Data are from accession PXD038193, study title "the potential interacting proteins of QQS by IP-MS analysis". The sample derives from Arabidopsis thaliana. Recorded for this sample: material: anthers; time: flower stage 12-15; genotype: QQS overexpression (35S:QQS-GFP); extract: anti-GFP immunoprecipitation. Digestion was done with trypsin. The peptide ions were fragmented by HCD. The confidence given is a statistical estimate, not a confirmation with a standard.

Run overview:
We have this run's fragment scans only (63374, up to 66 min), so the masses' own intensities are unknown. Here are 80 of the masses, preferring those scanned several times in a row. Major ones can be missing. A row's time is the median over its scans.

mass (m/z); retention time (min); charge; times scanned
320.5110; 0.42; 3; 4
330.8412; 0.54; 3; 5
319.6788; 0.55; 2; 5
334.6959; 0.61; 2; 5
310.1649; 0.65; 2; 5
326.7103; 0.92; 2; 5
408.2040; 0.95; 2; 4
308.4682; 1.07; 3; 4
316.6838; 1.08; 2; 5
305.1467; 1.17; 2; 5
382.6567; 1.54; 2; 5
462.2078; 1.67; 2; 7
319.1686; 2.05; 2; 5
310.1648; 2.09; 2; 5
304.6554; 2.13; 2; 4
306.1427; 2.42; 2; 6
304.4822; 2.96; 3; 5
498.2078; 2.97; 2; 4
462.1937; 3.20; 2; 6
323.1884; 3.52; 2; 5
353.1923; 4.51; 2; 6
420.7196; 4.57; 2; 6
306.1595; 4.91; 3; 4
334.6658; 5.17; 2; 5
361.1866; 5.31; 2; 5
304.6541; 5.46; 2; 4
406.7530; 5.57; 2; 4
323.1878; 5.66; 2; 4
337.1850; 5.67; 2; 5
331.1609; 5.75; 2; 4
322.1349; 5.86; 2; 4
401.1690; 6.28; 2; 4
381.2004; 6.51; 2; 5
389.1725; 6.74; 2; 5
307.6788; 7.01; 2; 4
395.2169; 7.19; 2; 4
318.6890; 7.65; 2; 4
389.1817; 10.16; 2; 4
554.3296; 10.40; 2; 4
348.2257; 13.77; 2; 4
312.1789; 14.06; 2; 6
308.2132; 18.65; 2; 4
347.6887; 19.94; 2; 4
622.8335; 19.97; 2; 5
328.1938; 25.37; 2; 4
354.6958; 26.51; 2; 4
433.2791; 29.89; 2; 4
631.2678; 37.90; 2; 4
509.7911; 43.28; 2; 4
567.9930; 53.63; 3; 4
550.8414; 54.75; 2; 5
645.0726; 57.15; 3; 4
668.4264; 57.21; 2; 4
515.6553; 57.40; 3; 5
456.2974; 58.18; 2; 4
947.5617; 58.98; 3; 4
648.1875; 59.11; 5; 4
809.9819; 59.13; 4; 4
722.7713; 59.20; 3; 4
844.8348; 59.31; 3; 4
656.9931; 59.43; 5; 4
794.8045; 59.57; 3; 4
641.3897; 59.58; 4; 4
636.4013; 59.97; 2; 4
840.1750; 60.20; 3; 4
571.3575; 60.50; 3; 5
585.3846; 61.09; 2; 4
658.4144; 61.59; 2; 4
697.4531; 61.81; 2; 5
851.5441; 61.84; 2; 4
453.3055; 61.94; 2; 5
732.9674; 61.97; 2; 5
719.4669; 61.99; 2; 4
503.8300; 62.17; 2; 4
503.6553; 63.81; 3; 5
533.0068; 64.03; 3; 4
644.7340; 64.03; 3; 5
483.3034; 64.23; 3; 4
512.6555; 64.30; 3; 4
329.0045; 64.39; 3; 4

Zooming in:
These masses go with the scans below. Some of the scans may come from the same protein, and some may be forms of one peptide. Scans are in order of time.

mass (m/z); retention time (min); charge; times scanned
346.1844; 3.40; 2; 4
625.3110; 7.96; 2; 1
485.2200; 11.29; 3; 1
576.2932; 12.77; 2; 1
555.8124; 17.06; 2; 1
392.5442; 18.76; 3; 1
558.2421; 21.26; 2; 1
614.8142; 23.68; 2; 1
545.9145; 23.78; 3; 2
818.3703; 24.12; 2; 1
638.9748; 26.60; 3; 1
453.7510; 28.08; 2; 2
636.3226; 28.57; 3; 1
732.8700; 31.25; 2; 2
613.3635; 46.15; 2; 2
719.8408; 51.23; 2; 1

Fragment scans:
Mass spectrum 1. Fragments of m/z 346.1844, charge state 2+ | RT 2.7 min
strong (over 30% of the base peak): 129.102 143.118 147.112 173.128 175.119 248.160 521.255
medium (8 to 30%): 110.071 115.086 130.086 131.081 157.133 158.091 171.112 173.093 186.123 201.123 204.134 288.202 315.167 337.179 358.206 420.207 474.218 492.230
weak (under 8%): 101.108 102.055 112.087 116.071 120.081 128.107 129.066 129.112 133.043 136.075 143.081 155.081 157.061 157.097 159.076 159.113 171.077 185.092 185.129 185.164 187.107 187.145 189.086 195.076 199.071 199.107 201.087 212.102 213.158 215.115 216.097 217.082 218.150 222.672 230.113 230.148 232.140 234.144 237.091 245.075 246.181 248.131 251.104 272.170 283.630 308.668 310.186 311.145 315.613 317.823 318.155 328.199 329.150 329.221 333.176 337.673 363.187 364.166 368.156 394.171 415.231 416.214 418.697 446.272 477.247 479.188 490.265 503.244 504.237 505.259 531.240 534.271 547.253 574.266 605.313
Shortlist:
#1 GLTSEGK (confidence 85%)
Source protein: Large ribosomal subunit protein eL15z (RPL15A, O23515) (or a close relative)
Annotation:
m/z 147.11: y(1)
m/z 204.13: y(2)
m/z 333.18: y(3)
m/z 420.21: y(4)
m/z 521.26: y(5)
m/z 171.11: b(2)
m/z 129.10: y(1)-H2O
m/z 130.09: y(1)-NH3
m/z 186.12: y(2)-H2O
m/z 187.11: y(2)-NH3
m/z 315.17: y(3)-H2O
m/z 503.24: y(5)-H2O
m/z 308.67: y(6)-H2O(2+)
m/z 143.12: a(2)
m/z 337.18: parent-H2O(2+)
m/z 337.67: parent-NH3(2+)
m/z 101.11: K immonium
m/z 102.06: E immonium

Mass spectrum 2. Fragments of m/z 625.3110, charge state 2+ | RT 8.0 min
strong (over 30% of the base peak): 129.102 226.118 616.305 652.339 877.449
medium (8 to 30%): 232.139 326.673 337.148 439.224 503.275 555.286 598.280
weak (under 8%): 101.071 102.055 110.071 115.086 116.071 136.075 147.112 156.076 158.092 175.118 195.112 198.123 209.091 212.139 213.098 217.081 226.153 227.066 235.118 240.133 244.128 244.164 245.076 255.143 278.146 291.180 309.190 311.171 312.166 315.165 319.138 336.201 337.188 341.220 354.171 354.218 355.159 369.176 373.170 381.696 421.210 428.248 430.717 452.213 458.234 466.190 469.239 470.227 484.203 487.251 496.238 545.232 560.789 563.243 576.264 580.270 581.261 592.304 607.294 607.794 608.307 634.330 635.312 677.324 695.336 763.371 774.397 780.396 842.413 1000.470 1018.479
Shortlist:
#1 EDKPQPPPEGR (confidence 99%)
Source protein: L-ascorbate peroxidase 1, cytosolic (APX1, Q05431)
Annotation:
m/z 175.12: y(1)
m/z 232.14: y(2)
m/z 458.23: y(4)
m/z 555.29: y(5)
m/z 278.15: y(5)(2+)
m/z 652.34: y(6)
m/z 326.67: y(6)(2+)
m/z 780.40: y(7)
m/z 877.45: y(8)
m/z 439.22: y(8)(2+)
m/z 503.28: y(9)(2+)
m/z 560.79: y(10)(2+)
m/z 245.08: b(2)
m/z 373.17: b(3)
m/z 470.23: b(4)
m/z 598.28: b(5)
m/z 695.34: b(6)
m/z 1018.48: b(9)
m/z 158.09: y(1)-NH3
m/z 634.33: y(6)-H2O
m/z 635.31: y(6)-NH3
m/z 763.37: y(7)-NH3
m/z 381.70: y(7)-H2O(2+)
m/z 430.72: y(8)-NH3(2+)
m/z 227.07: b(2)-H2O
m/z 355.16: b(3)-H2O
m/z 452.21: b(4)-H2O
m/z 580.27: b(5)-H2O
m/z 677.32: b(6)-H2O
m/z 1000.47: b(9)-H2O
m/z 102.06: a(1)
m/z 217.08: a(2)
m/z 616.31: parent-H2O(2+)
m/z 195.11: internal PP
m/z 198.12: internal PQ-CO
m/z 226.12: internal PQ
m/z 226.15: internal KP
m/z 244.13: internal DK
m/z 421.21: internal PPPE
m/z 469.24: internal DKPQ
m/z 101.07: Q immonium

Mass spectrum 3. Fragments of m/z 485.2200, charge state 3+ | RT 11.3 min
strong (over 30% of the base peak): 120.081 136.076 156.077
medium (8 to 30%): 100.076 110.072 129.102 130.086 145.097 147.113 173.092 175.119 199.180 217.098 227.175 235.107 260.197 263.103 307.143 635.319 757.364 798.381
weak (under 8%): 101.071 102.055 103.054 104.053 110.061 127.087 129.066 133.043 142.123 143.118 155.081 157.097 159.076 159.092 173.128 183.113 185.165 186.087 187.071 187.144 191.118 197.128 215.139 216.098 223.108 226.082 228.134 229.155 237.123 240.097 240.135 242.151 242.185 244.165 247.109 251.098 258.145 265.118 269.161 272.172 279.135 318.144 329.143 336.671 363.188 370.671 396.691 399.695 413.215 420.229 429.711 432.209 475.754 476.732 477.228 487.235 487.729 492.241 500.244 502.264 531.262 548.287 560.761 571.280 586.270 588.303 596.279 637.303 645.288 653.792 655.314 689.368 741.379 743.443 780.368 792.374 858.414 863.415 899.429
Shortlist:
#1 FDAEQAHGANSGIH (confidence 99%)
Source protein: L-ascorbate peroxidase 1, cytosolic (APX1, Q05431)
Annotation:
m/z 156.08: y(1)
m/z 269.16: y(2)
m/z 413.22: y(4)
m/z 655.31: y(7)
m/z 792.37: y(8)
m/z 396.69: y(8)(2+)
m/z 863.42: y(9)
m/z 432.21: y(9)(2+)
m/z 560.76: y(11)(2+)
m/z 596.28: y(12)(2+)
m/z 653.79: y(13)(2+)
m/z 263.10: b(2)
m/z 637.30: y(7)-H2O
m/z 487.24: y(10)-H2O(2+)
m/z 487.73: y(10)-NH3(2+)
m/z 235.11: a(2)
m/z 240.14: internal SGI-H2O
m/z 258.15: internal SGI
m/z 329.14: internal AEQ
m/z 101.07: Q immonium
m/z 102.06: E immonium
m/z 110.07: H immonium
m/z 120.08: F immonium

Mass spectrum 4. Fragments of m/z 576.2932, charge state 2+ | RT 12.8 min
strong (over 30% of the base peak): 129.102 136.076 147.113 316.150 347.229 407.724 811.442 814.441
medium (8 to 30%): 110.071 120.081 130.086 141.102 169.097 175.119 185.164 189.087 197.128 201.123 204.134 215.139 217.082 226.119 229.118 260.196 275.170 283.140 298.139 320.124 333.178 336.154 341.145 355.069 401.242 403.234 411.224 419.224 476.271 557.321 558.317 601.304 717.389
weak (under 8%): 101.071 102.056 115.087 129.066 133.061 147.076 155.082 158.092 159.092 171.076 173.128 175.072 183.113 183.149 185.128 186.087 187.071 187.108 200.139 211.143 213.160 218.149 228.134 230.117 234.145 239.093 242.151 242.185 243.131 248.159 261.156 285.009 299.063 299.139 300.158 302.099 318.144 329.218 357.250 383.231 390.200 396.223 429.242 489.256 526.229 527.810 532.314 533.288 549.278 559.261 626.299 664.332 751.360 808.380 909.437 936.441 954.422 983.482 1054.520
Shortlist:
#1 PAGDPIPTNNR (confidence 70%)
Source protein: Glutamine synthetase cytosolic isozyme 1-5 (GLN1-5, Q8GXW5), if the peptide is right
Annotation:
m/z 175.12: y(1)
m/z 601.30: y(5)
m/z 811.44: y(7)
m/z 983.48: y(9)
m/z 1054.52: y(10)
m/z 169.10: b(2)
m/z 226.12: b(3)
m/z 341.15: b(4)
m/z 158.09: y(1)-NH3
m/z 909.44: y(8)-NH3
m/z 141.10: a(2)

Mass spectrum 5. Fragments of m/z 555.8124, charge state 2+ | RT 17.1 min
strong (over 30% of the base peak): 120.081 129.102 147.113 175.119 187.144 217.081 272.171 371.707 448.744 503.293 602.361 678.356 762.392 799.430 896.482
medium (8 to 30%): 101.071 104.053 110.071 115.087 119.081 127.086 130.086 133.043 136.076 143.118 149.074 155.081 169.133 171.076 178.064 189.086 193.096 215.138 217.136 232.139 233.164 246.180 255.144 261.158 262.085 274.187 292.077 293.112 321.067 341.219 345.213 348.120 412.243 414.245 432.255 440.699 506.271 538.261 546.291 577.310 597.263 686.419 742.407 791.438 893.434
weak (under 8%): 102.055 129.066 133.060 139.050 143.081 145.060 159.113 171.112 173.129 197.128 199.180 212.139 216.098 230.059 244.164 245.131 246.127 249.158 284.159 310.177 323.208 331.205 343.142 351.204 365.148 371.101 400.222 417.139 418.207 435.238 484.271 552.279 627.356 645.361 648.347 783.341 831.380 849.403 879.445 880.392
Shortlist:
#1 TLPGPVSNPTK (confidence 99%)
Source protein: Glutamine synthetase cytosolic isozyme 1-5 (GLN1-5, Q8GXW5)
Annotation:
m/z 147.11: y(1)
m/z 345.21: y(3)
m/z 546.29: y(5)
m/z 645.36: y(6)
m/z 742.41: y(7)
m/z 371.71: y(7)(2+)
m/z 799.43: y(8)
m/z 400.22: y(8)(2+)
m/z 896.48: y(9)
m/z 448.74: y(9)(2+)
m/z 215.14: b(2)
m/z 129.10: y(1)-H2O
m/z 130.09: y(1)-NH3
m/z 197.13: b(2)-H2O
m/z 351.20: b(4)-H2O
m/z 187.14: a(2)
m/z 284.16: internal PVS
m/z 552.28: internal PGPVSN

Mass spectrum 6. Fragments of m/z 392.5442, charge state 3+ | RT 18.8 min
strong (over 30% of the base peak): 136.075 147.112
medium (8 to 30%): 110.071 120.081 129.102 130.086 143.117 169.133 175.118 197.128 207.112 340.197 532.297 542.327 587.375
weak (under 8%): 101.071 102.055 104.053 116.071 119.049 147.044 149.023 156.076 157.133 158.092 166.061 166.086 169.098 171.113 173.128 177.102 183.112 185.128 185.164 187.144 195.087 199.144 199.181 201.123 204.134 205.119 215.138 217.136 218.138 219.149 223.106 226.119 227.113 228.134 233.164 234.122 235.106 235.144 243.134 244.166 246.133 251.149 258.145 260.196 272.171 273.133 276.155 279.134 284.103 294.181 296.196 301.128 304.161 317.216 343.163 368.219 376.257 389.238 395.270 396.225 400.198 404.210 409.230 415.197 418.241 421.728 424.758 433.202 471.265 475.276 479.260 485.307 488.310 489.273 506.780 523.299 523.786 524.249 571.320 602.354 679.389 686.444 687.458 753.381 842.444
Shortlist:
#1 YAVYHGPAGLK (confidence 99%)
Source protein: Glycine dehydrogenase (decarboxylating) 1, mitochondrial (GLDP1, Q94B78)
Annotation:
m/z 147.11: y(1)
m/z 260.20: y(2)
m/z 317.22: y(3)
m/z 485.31: y(5)
m/z 542.33: y(6)
m/z 679.39: y(7)
m/z 340.20: y(7)(2+)
m/z 842.44: y(8)
m/z 421.73: y(8)(2+)
m/z 471.27: y(9)(2+)
m/z 506.78: y(10)(2+)
m/z 235.11: b(2)
m/z 129.10: y(1)-H2O
m/z 130.09: y(1)-NH3
m/z 207.11: a(2)
m/z 143.12: internal AV-CO
m/z 169.10: internal PA
m/z 171.11: internal AV
m/z 195.09: internal HG
m/z 226.12: internal GPA
m/z 273.13: internal YH-CO
m/z 301.13: internal YH
m/z 400.20: internal VYH
m/z 110.07: H immonium
m/z 136.08: Y immonium

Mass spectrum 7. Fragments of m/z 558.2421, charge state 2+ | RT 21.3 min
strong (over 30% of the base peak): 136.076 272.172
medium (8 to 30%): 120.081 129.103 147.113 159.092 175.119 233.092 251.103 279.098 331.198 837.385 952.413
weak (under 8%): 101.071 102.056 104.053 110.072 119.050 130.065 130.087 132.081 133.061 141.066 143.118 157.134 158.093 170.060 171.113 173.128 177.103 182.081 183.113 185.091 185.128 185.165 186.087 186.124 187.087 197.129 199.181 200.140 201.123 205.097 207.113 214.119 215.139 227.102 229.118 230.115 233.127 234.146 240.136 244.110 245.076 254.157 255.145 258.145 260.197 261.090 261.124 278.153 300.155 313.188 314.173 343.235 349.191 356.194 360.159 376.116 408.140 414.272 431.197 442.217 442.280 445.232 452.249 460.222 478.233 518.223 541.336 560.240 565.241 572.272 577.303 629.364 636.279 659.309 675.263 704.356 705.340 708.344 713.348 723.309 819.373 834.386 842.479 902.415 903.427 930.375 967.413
Shortlist:
#1 YDEMVEAMK (confidence 99%)
Source protein: 14-3-3-like protein GF14 epsilon (GRF10, P48347) (or a close relative)
Annotation:
m/z 147.11: y(1)
m/z 278.15: y(2)
m/z 349.19: y(3)
m/z 478.23: y(4)
m/z 577.30: y(5)
m/z 708.34: y(6)
m/z 837.39: y(7)
m/z 952.41: y(8)
m/z 279.10: b(2)
m/z 408.14: b(3)
m/z 129.10: y(1)-H2O
m/z 130.09: y(1)-NH3
m/z 261.12: y(2)-NH3
m/z 460.22: y(4)-H2O
m/z 819.37: y(7)-H2O
m/z 261.09: b(2)-H2O
m/z 251.10: a(2)
m/z 300.16: internal VEA
m/z 360.16: internal EMV
m/z 376.12: internal DEM
m/z 431.20: internal MVEA
m/z 102.06: E immonium
m/z 104.05: M immonium
m/z 136.08: Y immonium

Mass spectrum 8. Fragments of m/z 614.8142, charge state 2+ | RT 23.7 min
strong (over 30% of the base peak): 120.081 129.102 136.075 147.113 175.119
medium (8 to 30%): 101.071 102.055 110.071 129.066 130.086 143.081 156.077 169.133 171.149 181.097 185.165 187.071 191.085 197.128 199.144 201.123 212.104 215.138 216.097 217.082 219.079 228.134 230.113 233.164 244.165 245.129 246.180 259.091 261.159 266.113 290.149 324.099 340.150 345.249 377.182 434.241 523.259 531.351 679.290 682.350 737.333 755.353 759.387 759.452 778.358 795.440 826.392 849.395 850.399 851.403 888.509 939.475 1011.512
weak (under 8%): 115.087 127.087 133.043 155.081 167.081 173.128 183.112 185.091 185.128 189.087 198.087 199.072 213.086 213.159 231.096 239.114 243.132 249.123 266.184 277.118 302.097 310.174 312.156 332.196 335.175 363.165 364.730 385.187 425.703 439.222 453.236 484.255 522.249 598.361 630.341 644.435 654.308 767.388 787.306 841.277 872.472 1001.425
Shortlist:
#1 AAFLATSQEYK (confidence 99%)
Source protein: Glycine dehydrogenase (decarboxylating) 1, mitochondrial (GLDP1, Q94B78) (or a close relative)
Annotation:
m/z 147.11: y(1)
m/z 310.17: y(2)
m/z 439.22: y(3)
m/z 654.31: y(5)
m/z 755.35: y(6)
m/z 826.39: y(7)
m/z 939.48: y(8)
m/z 143.08: b(2)
m/z 290.15: b(3)
m/z 129.10: y(1)-H2O
m/z 130.09: y(1)-NH3
m/z 115.09: a(2)
m/z 332.20: internal AFL
m/z 101.07: Q immonium
m/z 102.06: E immonium
m/z 120.08: F immonium
m/z 136.08: Y immonium

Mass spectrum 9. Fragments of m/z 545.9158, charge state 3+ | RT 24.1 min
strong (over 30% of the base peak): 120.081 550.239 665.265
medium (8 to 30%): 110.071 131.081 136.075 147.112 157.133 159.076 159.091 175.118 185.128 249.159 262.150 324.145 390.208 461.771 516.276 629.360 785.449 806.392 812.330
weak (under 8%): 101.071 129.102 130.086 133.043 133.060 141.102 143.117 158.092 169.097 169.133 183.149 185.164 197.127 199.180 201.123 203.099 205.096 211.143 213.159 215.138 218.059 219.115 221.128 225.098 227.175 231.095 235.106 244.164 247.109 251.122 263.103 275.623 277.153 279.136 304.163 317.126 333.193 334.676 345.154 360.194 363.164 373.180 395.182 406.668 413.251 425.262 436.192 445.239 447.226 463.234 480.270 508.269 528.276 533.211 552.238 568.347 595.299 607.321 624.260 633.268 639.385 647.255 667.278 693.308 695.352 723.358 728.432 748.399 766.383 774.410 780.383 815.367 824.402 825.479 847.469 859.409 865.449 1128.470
Shortlist:
#1 LAWHSAGTFDC[Carbamidomethyl]QSR (confidence 99%)
Source protein: L-ascorbate peroxidase 1, cytosolic (APX1, Q05431)
Annotation:
m/z 175.12: y(1)
m/z 262.15: y(2)
m/z 390.21: y(3)
m/z 550.24: y(4)
m/z 275.62: y(4)(2+)
m/z 665.27: y(5)
m/z 812.33: y(6)
m/z 406.67: y(6)(2+)
m/z 1128.47: y(10)
m/z 633.27: y(11)(2+)
m/z 185.13: b(2)
m/z 508.27: b(4)
m/z 595.30: b(5)
m/z 723.36: b(7)
m/z 824.40: b(8)
m/z 158.09: y(1)-NH3
m/z 373.18: y(3)-NH3
m/z 533.21: y(4)-NH3
m/z 647.26: y(5)-H2O
m/z 624.26: y(11)-H2O(2+)
m/z 806.39: b(8)-H2O
m/z 157.13: a(2)
m/z 480.27: a(4)
m/z 131.08: internal SA-CO
m/z 159.08: internal SA
m/z 225.10: internal HS
m/z 235.11: internal FD-CO
m/z 263.10: internal FD
m/z 324.15: internal WH
m/z 395.18: internal AWH
m/z 101.07: Q immonium
m/z 110.07: H immonium
m/z 120.08: F immonium
m/z 133.04: C(cam) immonium
m/z 159.09: W immonium

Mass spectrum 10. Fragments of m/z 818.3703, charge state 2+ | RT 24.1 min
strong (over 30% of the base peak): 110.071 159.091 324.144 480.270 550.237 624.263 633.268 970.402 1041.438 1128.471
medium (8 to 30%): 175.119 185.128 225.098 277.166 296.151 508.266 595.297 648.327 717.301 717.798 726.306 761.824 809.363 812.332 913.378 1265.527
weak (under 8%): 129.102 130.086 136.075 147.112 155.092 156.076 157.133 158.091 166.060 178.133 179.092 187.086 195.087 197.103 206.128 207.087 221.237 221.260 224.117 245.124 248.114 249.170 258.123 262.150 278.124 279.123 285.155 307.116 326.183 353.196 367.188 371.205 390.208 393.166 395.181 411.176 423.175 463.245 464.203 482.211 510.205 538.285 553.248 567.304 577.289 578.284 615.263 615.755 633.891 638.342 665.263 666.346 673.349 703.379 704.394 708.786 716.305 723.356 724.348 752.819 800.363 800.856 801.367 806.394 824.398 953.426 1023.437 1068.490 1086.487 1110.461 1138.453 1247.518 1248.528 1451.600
The same neutral mass as scan 9, in a different charge state and at about the same time. Recurring here: that scan's y(1), y(2), y(3), y(4), y(5), y(6), y(10) and y(11)(2+).
Shortlist:
#1 LAWHSAGTFDC[Carbamidomethyl]QSR (confidence 99%)
Source protein: L-ascorbate peroxidase 1, cytosolic (APX1, Q05431)
Annotation:
m/z 175.12: y(1)
m/z 262.15: y(2)
m/z 390.21: y(3)
m/z 550.24: y(4)
m/z 665.26: y(5)
m/z 812.33: y(6)
m/z 913.38: y(7)
m/z 970.40: y(8)
m/z 1041.44: y(9)
m/z 1128.47: y(10)
m/z 1265.53: y(11)
m/z 633.27: y(11)(2+)
m/z 1451.60: y(12)
m/z 726.31: y(12)(2+)
m/z 761.82: y(13)(2+)
m/z 185.13: b(2)
m/z 371.21: b(3)
m/z 508.27: b(4)
m/z 595.30: b(5)
m/z 723.36: b(7)
m/z 824.40: b(8)
m/z 1086.49: b(10)
m/z 158.09: y(1)-NH3
m/z 245.12: y(2)-NH3
m/z 1023.44: y(9)-H2O
m/z 1110.46: y(10)-H2O
m/z 1247.52: y(11)-H2O
m/z 624.26: y(11)-H2O(2+)
m/z 717.30: y(12)-H2O(2+)
m/z 717.80: y(12)-NH3(2+)
m/z 752.82: y(13)-H2O(2+)
m/z 353.20: b(3)-H2O
m/z 577.29: b(5)-H2O
m/z 648.33: b(6)-H2O
m/z 806.39: b(8)-H2O
m/z 1068.49: b(10)-H2O
m/z 157.13: a(2)
m/z 480.27: a(4)
m/z 567.30: a(5)
m/z 809.36: parent-H2O(2+)
m/z 197.10: internal HS-CO
m/z 207.09: internal HS-H2O
m/z 225.10: internal HS
m/z 258.12: internal AW
m/z 296.15: internal WH-CO
m/z 324.14: internal WH
m/z 393.17: internal WHS-H2O
m/z 395.18: internal AWH
m/z 411.18: internal WHS
m/z 482.21: internal AWHS
m/z 110.07: H immonium
m/z 159.09: W immonium
m/z 1248.53: y(11)-H2O 13C

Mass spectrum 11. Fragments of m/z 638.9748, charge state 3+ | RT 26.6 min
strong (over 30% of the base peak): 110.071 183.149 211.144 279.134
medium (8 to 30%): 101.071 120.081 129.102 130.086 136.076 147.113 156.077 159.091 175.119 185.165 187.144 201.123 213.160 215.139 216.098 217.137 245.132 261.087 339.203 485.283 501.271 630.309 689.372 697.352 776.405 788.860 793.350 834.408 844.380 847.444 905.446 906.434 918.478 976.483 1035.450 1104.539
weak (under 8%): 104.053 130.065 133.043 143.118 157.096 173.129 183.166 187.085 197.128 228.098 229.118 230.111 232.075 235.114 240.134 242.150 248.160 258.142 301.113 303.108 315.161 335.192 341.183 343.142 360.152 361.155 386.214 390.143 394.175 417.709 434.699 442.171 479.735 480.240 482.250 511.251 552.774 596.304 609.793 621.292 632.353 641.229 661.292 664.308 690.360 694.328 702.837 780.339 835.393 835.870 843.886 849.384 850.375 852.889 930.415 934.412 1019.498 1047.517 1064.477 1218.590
Shortlist:
#1 PIQGDWNGAAAHTNFSTK (confidence 99%)
Source protein: Glutamine synthetase cytosolic isozyme 1-5 (GLN1-5, Q8GXW5)
Annotation:
m/z 147.11: y(1)
m/z 248.16: y(2)
m/z 335.19: y(3)
m/z 596.30: y(5)
m/z 697.35: y(6)
m/z 834.41: y(7)
m/z 417.71: y(7)(2+)
m/z 905.45: y(8)
m/z 976.48: y(9)
m/z 1047.52: y(10)
m/z 1104.54: y(11)
m/z 552.77: y(11)(2+)
m/z 1218.59: y(12)
m/z 702.84: y(13)(2+)
m/z 788.86: y(15)(2+)
m/z 852.89: y(16)(2+)
m/z 211.14: b(2)
m/z 339.20: b(3)
m/z 511.25: b(5)
m/z 129.10: y(1)-H2O
m/z 130.09: y(1)-NH3
m/z 479.74: y(9)-H2O(2+)
m/z 694.33: y(13)-NH3(2+)
m/z 780.34: y(15)-NH3(2+)
m/z 843.89: y(16)-H2O(2+)
m/z 844.38: y(16)-NH3(2+)
m/z 850.38: b(8)-H2O
m/z 1064.48: b(11)-NH3
m/z 183.15: a(2)
m/z 216.10: internal TN
m/z 242.15: internal IQ
m/z 301.11: internal QGD
m/z 101.07: Q immonium
m/z 110.07: H immonium
m/z 120.08: F immonium
m/z 159.09: W immonium
m/z 480.24: y(9)-H2O(2+) 13C

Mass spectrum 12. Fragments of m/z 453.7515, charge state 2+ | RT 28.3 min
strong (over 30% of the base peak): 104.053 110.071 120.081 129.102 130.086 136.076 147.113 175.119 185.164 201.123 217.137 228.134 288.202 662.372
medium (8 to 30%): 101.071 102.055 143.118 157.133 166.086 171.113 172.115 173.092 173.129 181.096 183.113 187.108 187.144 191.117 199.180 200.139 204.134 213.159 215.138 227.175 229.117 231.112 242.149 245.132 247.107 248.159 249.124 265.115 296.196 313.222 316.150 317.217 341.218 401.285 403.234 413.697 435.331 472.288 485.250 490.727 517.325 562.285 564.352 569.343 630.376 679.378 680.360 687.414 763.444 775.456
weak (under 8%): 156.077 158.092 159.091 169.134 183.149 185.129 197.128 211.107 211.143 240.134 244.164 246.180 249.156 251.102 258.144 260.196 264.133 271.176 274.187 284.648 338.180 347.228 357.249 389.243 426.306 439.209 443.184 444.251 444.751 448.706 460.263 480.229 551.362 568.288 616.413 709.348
Shortlist:
#1 MLDTVTVK (confidence 65%)
Annotation:
m/z 147.11: y(1)
m/z 246.18: y(2)
m/z 347.23: y(3)
m/z 662.37: y(6)
m/z 775.46: y(7)
m/z 245.13: b(2)
m/z 129.10: y(1)-H2O
m/z 130.09: y(1)-NH3
m/z 215.14: y(4)-NH3(2+)
m/z 217.14: a(2)
m/z 444.75: parent-H2O(2+)
m/z 104.05: M immonium

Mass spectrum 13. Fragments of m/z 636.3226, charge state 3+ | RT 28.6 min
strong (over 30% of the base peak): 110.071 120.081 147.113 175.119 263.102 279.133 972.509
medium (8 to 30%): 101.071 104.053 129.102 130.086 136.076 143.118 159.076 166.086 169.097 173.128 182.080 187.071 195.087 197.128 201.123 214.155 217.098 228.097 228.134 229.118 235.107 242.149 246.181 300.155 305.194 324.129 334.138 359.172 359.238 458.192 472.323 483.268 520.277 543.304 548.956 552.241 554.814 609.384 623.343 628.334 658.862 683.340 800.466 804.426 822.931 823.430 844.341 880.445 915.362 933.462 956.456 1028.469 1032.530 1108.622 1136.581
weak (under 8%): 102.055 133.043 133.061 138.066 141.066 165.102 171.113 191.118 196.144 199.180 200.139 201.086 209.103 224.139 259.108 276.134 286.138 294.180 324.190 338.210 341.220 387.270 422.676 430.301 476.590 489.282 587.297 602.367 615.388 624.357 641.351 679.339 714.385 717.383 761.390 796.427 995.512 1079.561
Compared with scan 3, the neutral mass is about 453.31 Da heavier. Recurring here: that scan's b(2). Moved by the same mass, divided by the ion's charge: scan 3's y(1) to 609.38 (y(5) here), y(7) to 1108.62 (y(11) here), y(8)(2+) to 623.34 (y(12)(2+) here), y(9)(2+) to 658.86 (y(13)(2+) here), y(12)(2+) to 822.93 (y(16)(2+) here).
Shortlist:
#1 FDAEQAHGANSGIHIALR (confidence 99%)
Source protein: L-ascorbate peroxidase 1, cytosolic (APX1, Q05431)
Annotation:
m/z 175.12: y(1)
m/z 359.24: y(3)
m/z 472.32: y(4)
m/z 609.38: y(5)
m/z 305.19: y(5)(2+)
m/z 1108.62: y(11)
m/z 554.81: y(11)(2+)
m/z 623.34: y(12)(2+)
m/z 658.86: y(13)(2+)
m/z 822.93: y(16)(2+)
m/z 548.96: y(16)(3+)
m/z 880.45: y(17)(2+)
m/z 587.30: y(17)(3+)
m/z 263.10: b(2)
m/z 334.14: b(3)
m/z 714.39: y(14)-NH3(2+)
m/z 235.11: a(2)
m/z 101.07: Q immonium
m/z 102.06: E immonium
m/z 110.07: H immonium
m/z 120.08: F immonium
m/z 823.43: y(16)(2+) 13C

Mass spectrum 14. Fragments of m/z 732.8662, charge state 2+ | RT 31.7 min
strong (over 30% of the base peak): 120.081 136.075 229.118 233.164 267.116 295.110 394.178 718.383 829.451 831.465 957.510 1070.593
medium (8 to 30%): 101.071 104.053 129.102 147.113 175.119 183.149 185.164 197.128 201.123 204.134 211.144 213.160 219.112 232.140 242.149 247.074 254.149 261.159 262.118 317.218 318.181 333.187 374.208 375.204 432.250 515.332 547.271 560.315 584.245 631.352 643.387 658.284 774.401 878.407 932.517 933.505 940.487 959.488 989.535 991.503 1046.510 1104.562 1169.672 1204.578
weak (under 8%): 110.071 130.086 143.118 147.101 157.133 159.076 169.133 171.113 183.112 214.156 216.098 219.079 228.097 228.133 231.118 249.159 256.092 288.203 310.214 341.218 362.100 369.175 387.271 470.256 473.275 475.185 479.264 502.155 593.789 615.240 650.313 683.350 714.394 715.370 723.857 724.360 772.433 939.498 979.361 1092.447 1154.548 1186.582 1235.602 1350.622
Shortlist:
#1 FLGTSGQNIDDLGK (confidence 90%)
Source protein: DNA polymerase delta small subunit (POLD2, O48520)
Annotation:
m/z 147.11: y(1)
m/z 204.13: y(2)
m/z 317.22: y(3)
m/z 547.27: y(5)
m/z 774.40: y(7)
m/z 1046.51: y(10)
m/z 1204.58: y(12)
m/z 261.16: b(2)
m/z 318.18: b(3)
m/z 129.10: y(1)-H2O
m/z 130.09: y(1)-NH3
m/z 593.79: y(12)-H2O(2+)
m/z 233.16: a(2)
m/z 723.86: parent-H2O(2+)
m/z 724.36: parent-NH3(2+)
m/z 101.07: Q immonium
m/z 120.08: F immonium
Probably co-isolated: IDMDGTLSAQVTGR (2+), giving y(1) 175.12, b(2) 229.12, y(2) 232.14, y(3) 333.19, b(4) 475.19, y(5) 560.32, y(6) 631.35, y(7) 718.38, y(8) 831.47, y(9) 932.52, y(10) 989.54, y(11) 1104.56, y(12) 1235.60, y(13) 1350.62

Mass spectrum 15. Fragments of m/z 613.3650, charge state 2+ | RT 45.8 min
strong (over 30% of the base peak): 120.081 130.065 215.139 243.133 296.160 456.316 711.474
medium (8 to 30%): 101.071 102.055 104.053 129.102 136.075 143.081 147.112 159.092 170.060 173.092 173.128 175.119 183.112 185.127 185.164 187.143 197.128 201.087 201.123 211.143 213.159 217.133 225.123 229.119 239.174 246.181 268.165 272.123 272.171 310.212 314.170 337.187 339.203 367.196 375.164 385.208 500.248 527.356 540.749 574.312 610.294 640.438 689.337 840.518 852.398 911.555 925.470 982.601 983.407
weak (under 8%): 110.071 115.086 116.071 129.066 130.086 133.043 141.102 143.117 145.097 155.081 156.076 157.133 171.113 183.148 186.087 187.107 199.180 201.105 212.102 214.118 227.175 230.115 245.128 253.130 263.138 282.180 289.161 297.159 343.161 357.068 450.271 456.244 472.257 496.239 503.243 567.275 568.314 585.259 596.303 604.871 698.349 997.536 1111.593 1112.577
Shortlist: no peptide assigned
Seems to contain ions of: ELAAEALAPLVK (2+), giving y(1) 147.11, b(2) 243.13, y(2) 246.18, b(3) 314.17, b(4) 385.21, y(4) 456.32, y(5) 527.36, y(6) 640.44, y(7) 711.47, y(8) 840.52, y(9) 911.56

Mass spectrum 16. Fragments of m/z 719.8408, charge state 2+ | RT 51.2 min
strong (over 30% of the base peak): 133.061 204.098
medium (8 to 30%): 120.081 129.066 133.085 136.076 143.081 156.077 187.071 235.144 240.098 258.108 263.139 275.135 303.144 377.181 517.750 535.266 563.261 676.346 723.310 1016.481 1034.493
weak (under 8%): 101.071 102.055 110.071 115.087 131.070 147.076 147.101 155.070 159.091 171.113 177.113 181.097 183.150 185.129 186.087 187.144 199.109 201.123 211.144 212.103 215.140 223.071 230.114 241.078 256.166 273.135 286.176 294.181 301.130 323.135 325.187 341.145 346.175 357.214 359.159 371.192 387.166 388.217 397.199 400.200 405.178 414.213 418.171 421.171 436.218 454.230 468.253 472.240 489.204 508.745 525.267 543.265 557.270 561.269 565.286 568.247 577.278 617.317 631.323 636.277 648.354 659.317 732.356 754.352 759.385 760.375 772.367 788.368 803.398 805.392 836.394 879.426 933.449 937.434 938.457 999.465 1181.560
Shortlist:
#1 EQFPTISFADFH (confidence 90%)
Source protein: L-ascorbate peroxidase 1, cytosolic (APX1, Q05431)
Annotation:
m/z 156.08: y(1)
m/z 303.14: y(2)
m/z 418.17: y(3)
m/z 489.20: y(4)
m/z 636.28: y(5)
m/z 723.31: y(6)
m/z 836.39: y(7)
m/z 937.43: y(8)
m/z 1034.49: y(9)
m/z 517.75: y(9)(2+)
m/z 1181.56: y(10)
m/z 258.11: b(2)
m/z 405.18: b(3)
m/z 803.40: b(7)
m/z 1016.48: y(9)-H2O
m/z 508.75: y(9)-H2O(2+)
m/z 240.10: b(2)-H2O
m/z 241.08: b(2)-NH3
m/z 387.17: b(3)-H2O
m/z 102.06: a(1)
m/z 230.11: a(2)
m/z 377.18: a(3)
m/z 346.18: internal FPT
m/z 421.17: internal SFAD
m/z 101.07: Q immonium
m/z 110.07: H immonium
m/z 120.08: F immonium

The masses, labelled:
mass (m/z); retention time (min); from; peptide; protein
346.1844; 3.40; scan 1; GLTSEGK; RPL15A (or a close relative)
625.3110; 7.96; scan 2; EDKPQPPPEGR; APX1
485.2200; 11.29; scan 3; FDAEQAHGANSGIH; APX1
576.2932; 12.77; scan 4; PAGDPIPTNNR (uncertain); GLN1-5, if the peptide is right
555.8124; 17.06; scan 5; TLPGPVSNPTK; GLN1-5
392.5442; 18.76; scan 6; YAVYHGPAGLK; GLDP1
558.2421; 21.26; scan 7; YDEMVEAMK; GRF10 (or a close relative)
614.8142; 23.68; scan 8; AAFLATSQEYK; GLDP1 (or a close relative)
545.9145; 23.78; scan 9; LAWHSAGTFDC[Carbamidomethyl]QSR; APX1
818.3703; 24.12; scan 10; LAWHSAGTFDC[Carbamidomethyl]QSR; APX1
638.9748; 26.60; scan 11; PIQGDWNGAAAHTNFSTK; GLN1-5
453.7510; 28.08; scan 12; MLDTVTVK (uncertain); -
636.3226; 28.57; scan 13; FDAEQAHGANSGIHIALR; APX1
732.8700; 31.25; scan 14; FLGTSGQNIDDLGK; POLD2
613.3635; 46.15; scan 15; not assigned; -
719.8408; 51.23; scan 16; EQFPTISFADFH; APX1

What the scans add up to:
- Scans 2, 3, 9, 10, 13 and 16: 5 peptides of L-ascorbate peroxidase 1, cytosolic (APX1, Q05431). These scans cover residues 39-52, 62-79, 86-97 and 120-130 of its 250 residues.
- Scans 5 and 11: 2 peptides of Glutamine synthetase cytosolic isozyme 1-5 (GLN1-5, Q8GXW5). These scans cover residues 39-49 and 238-255 of its 353 residues. Scan 4 may belong here too.
- Scans 6 and 8: 2 peptides of Glycine dehydrogenase (decarboxylating) 1, mitochondrial (GLDP1, Q94B78). These scans cover residues 351-361 and 415-425 of its 1037 residues. 1 of the peptides could also come from a close relative.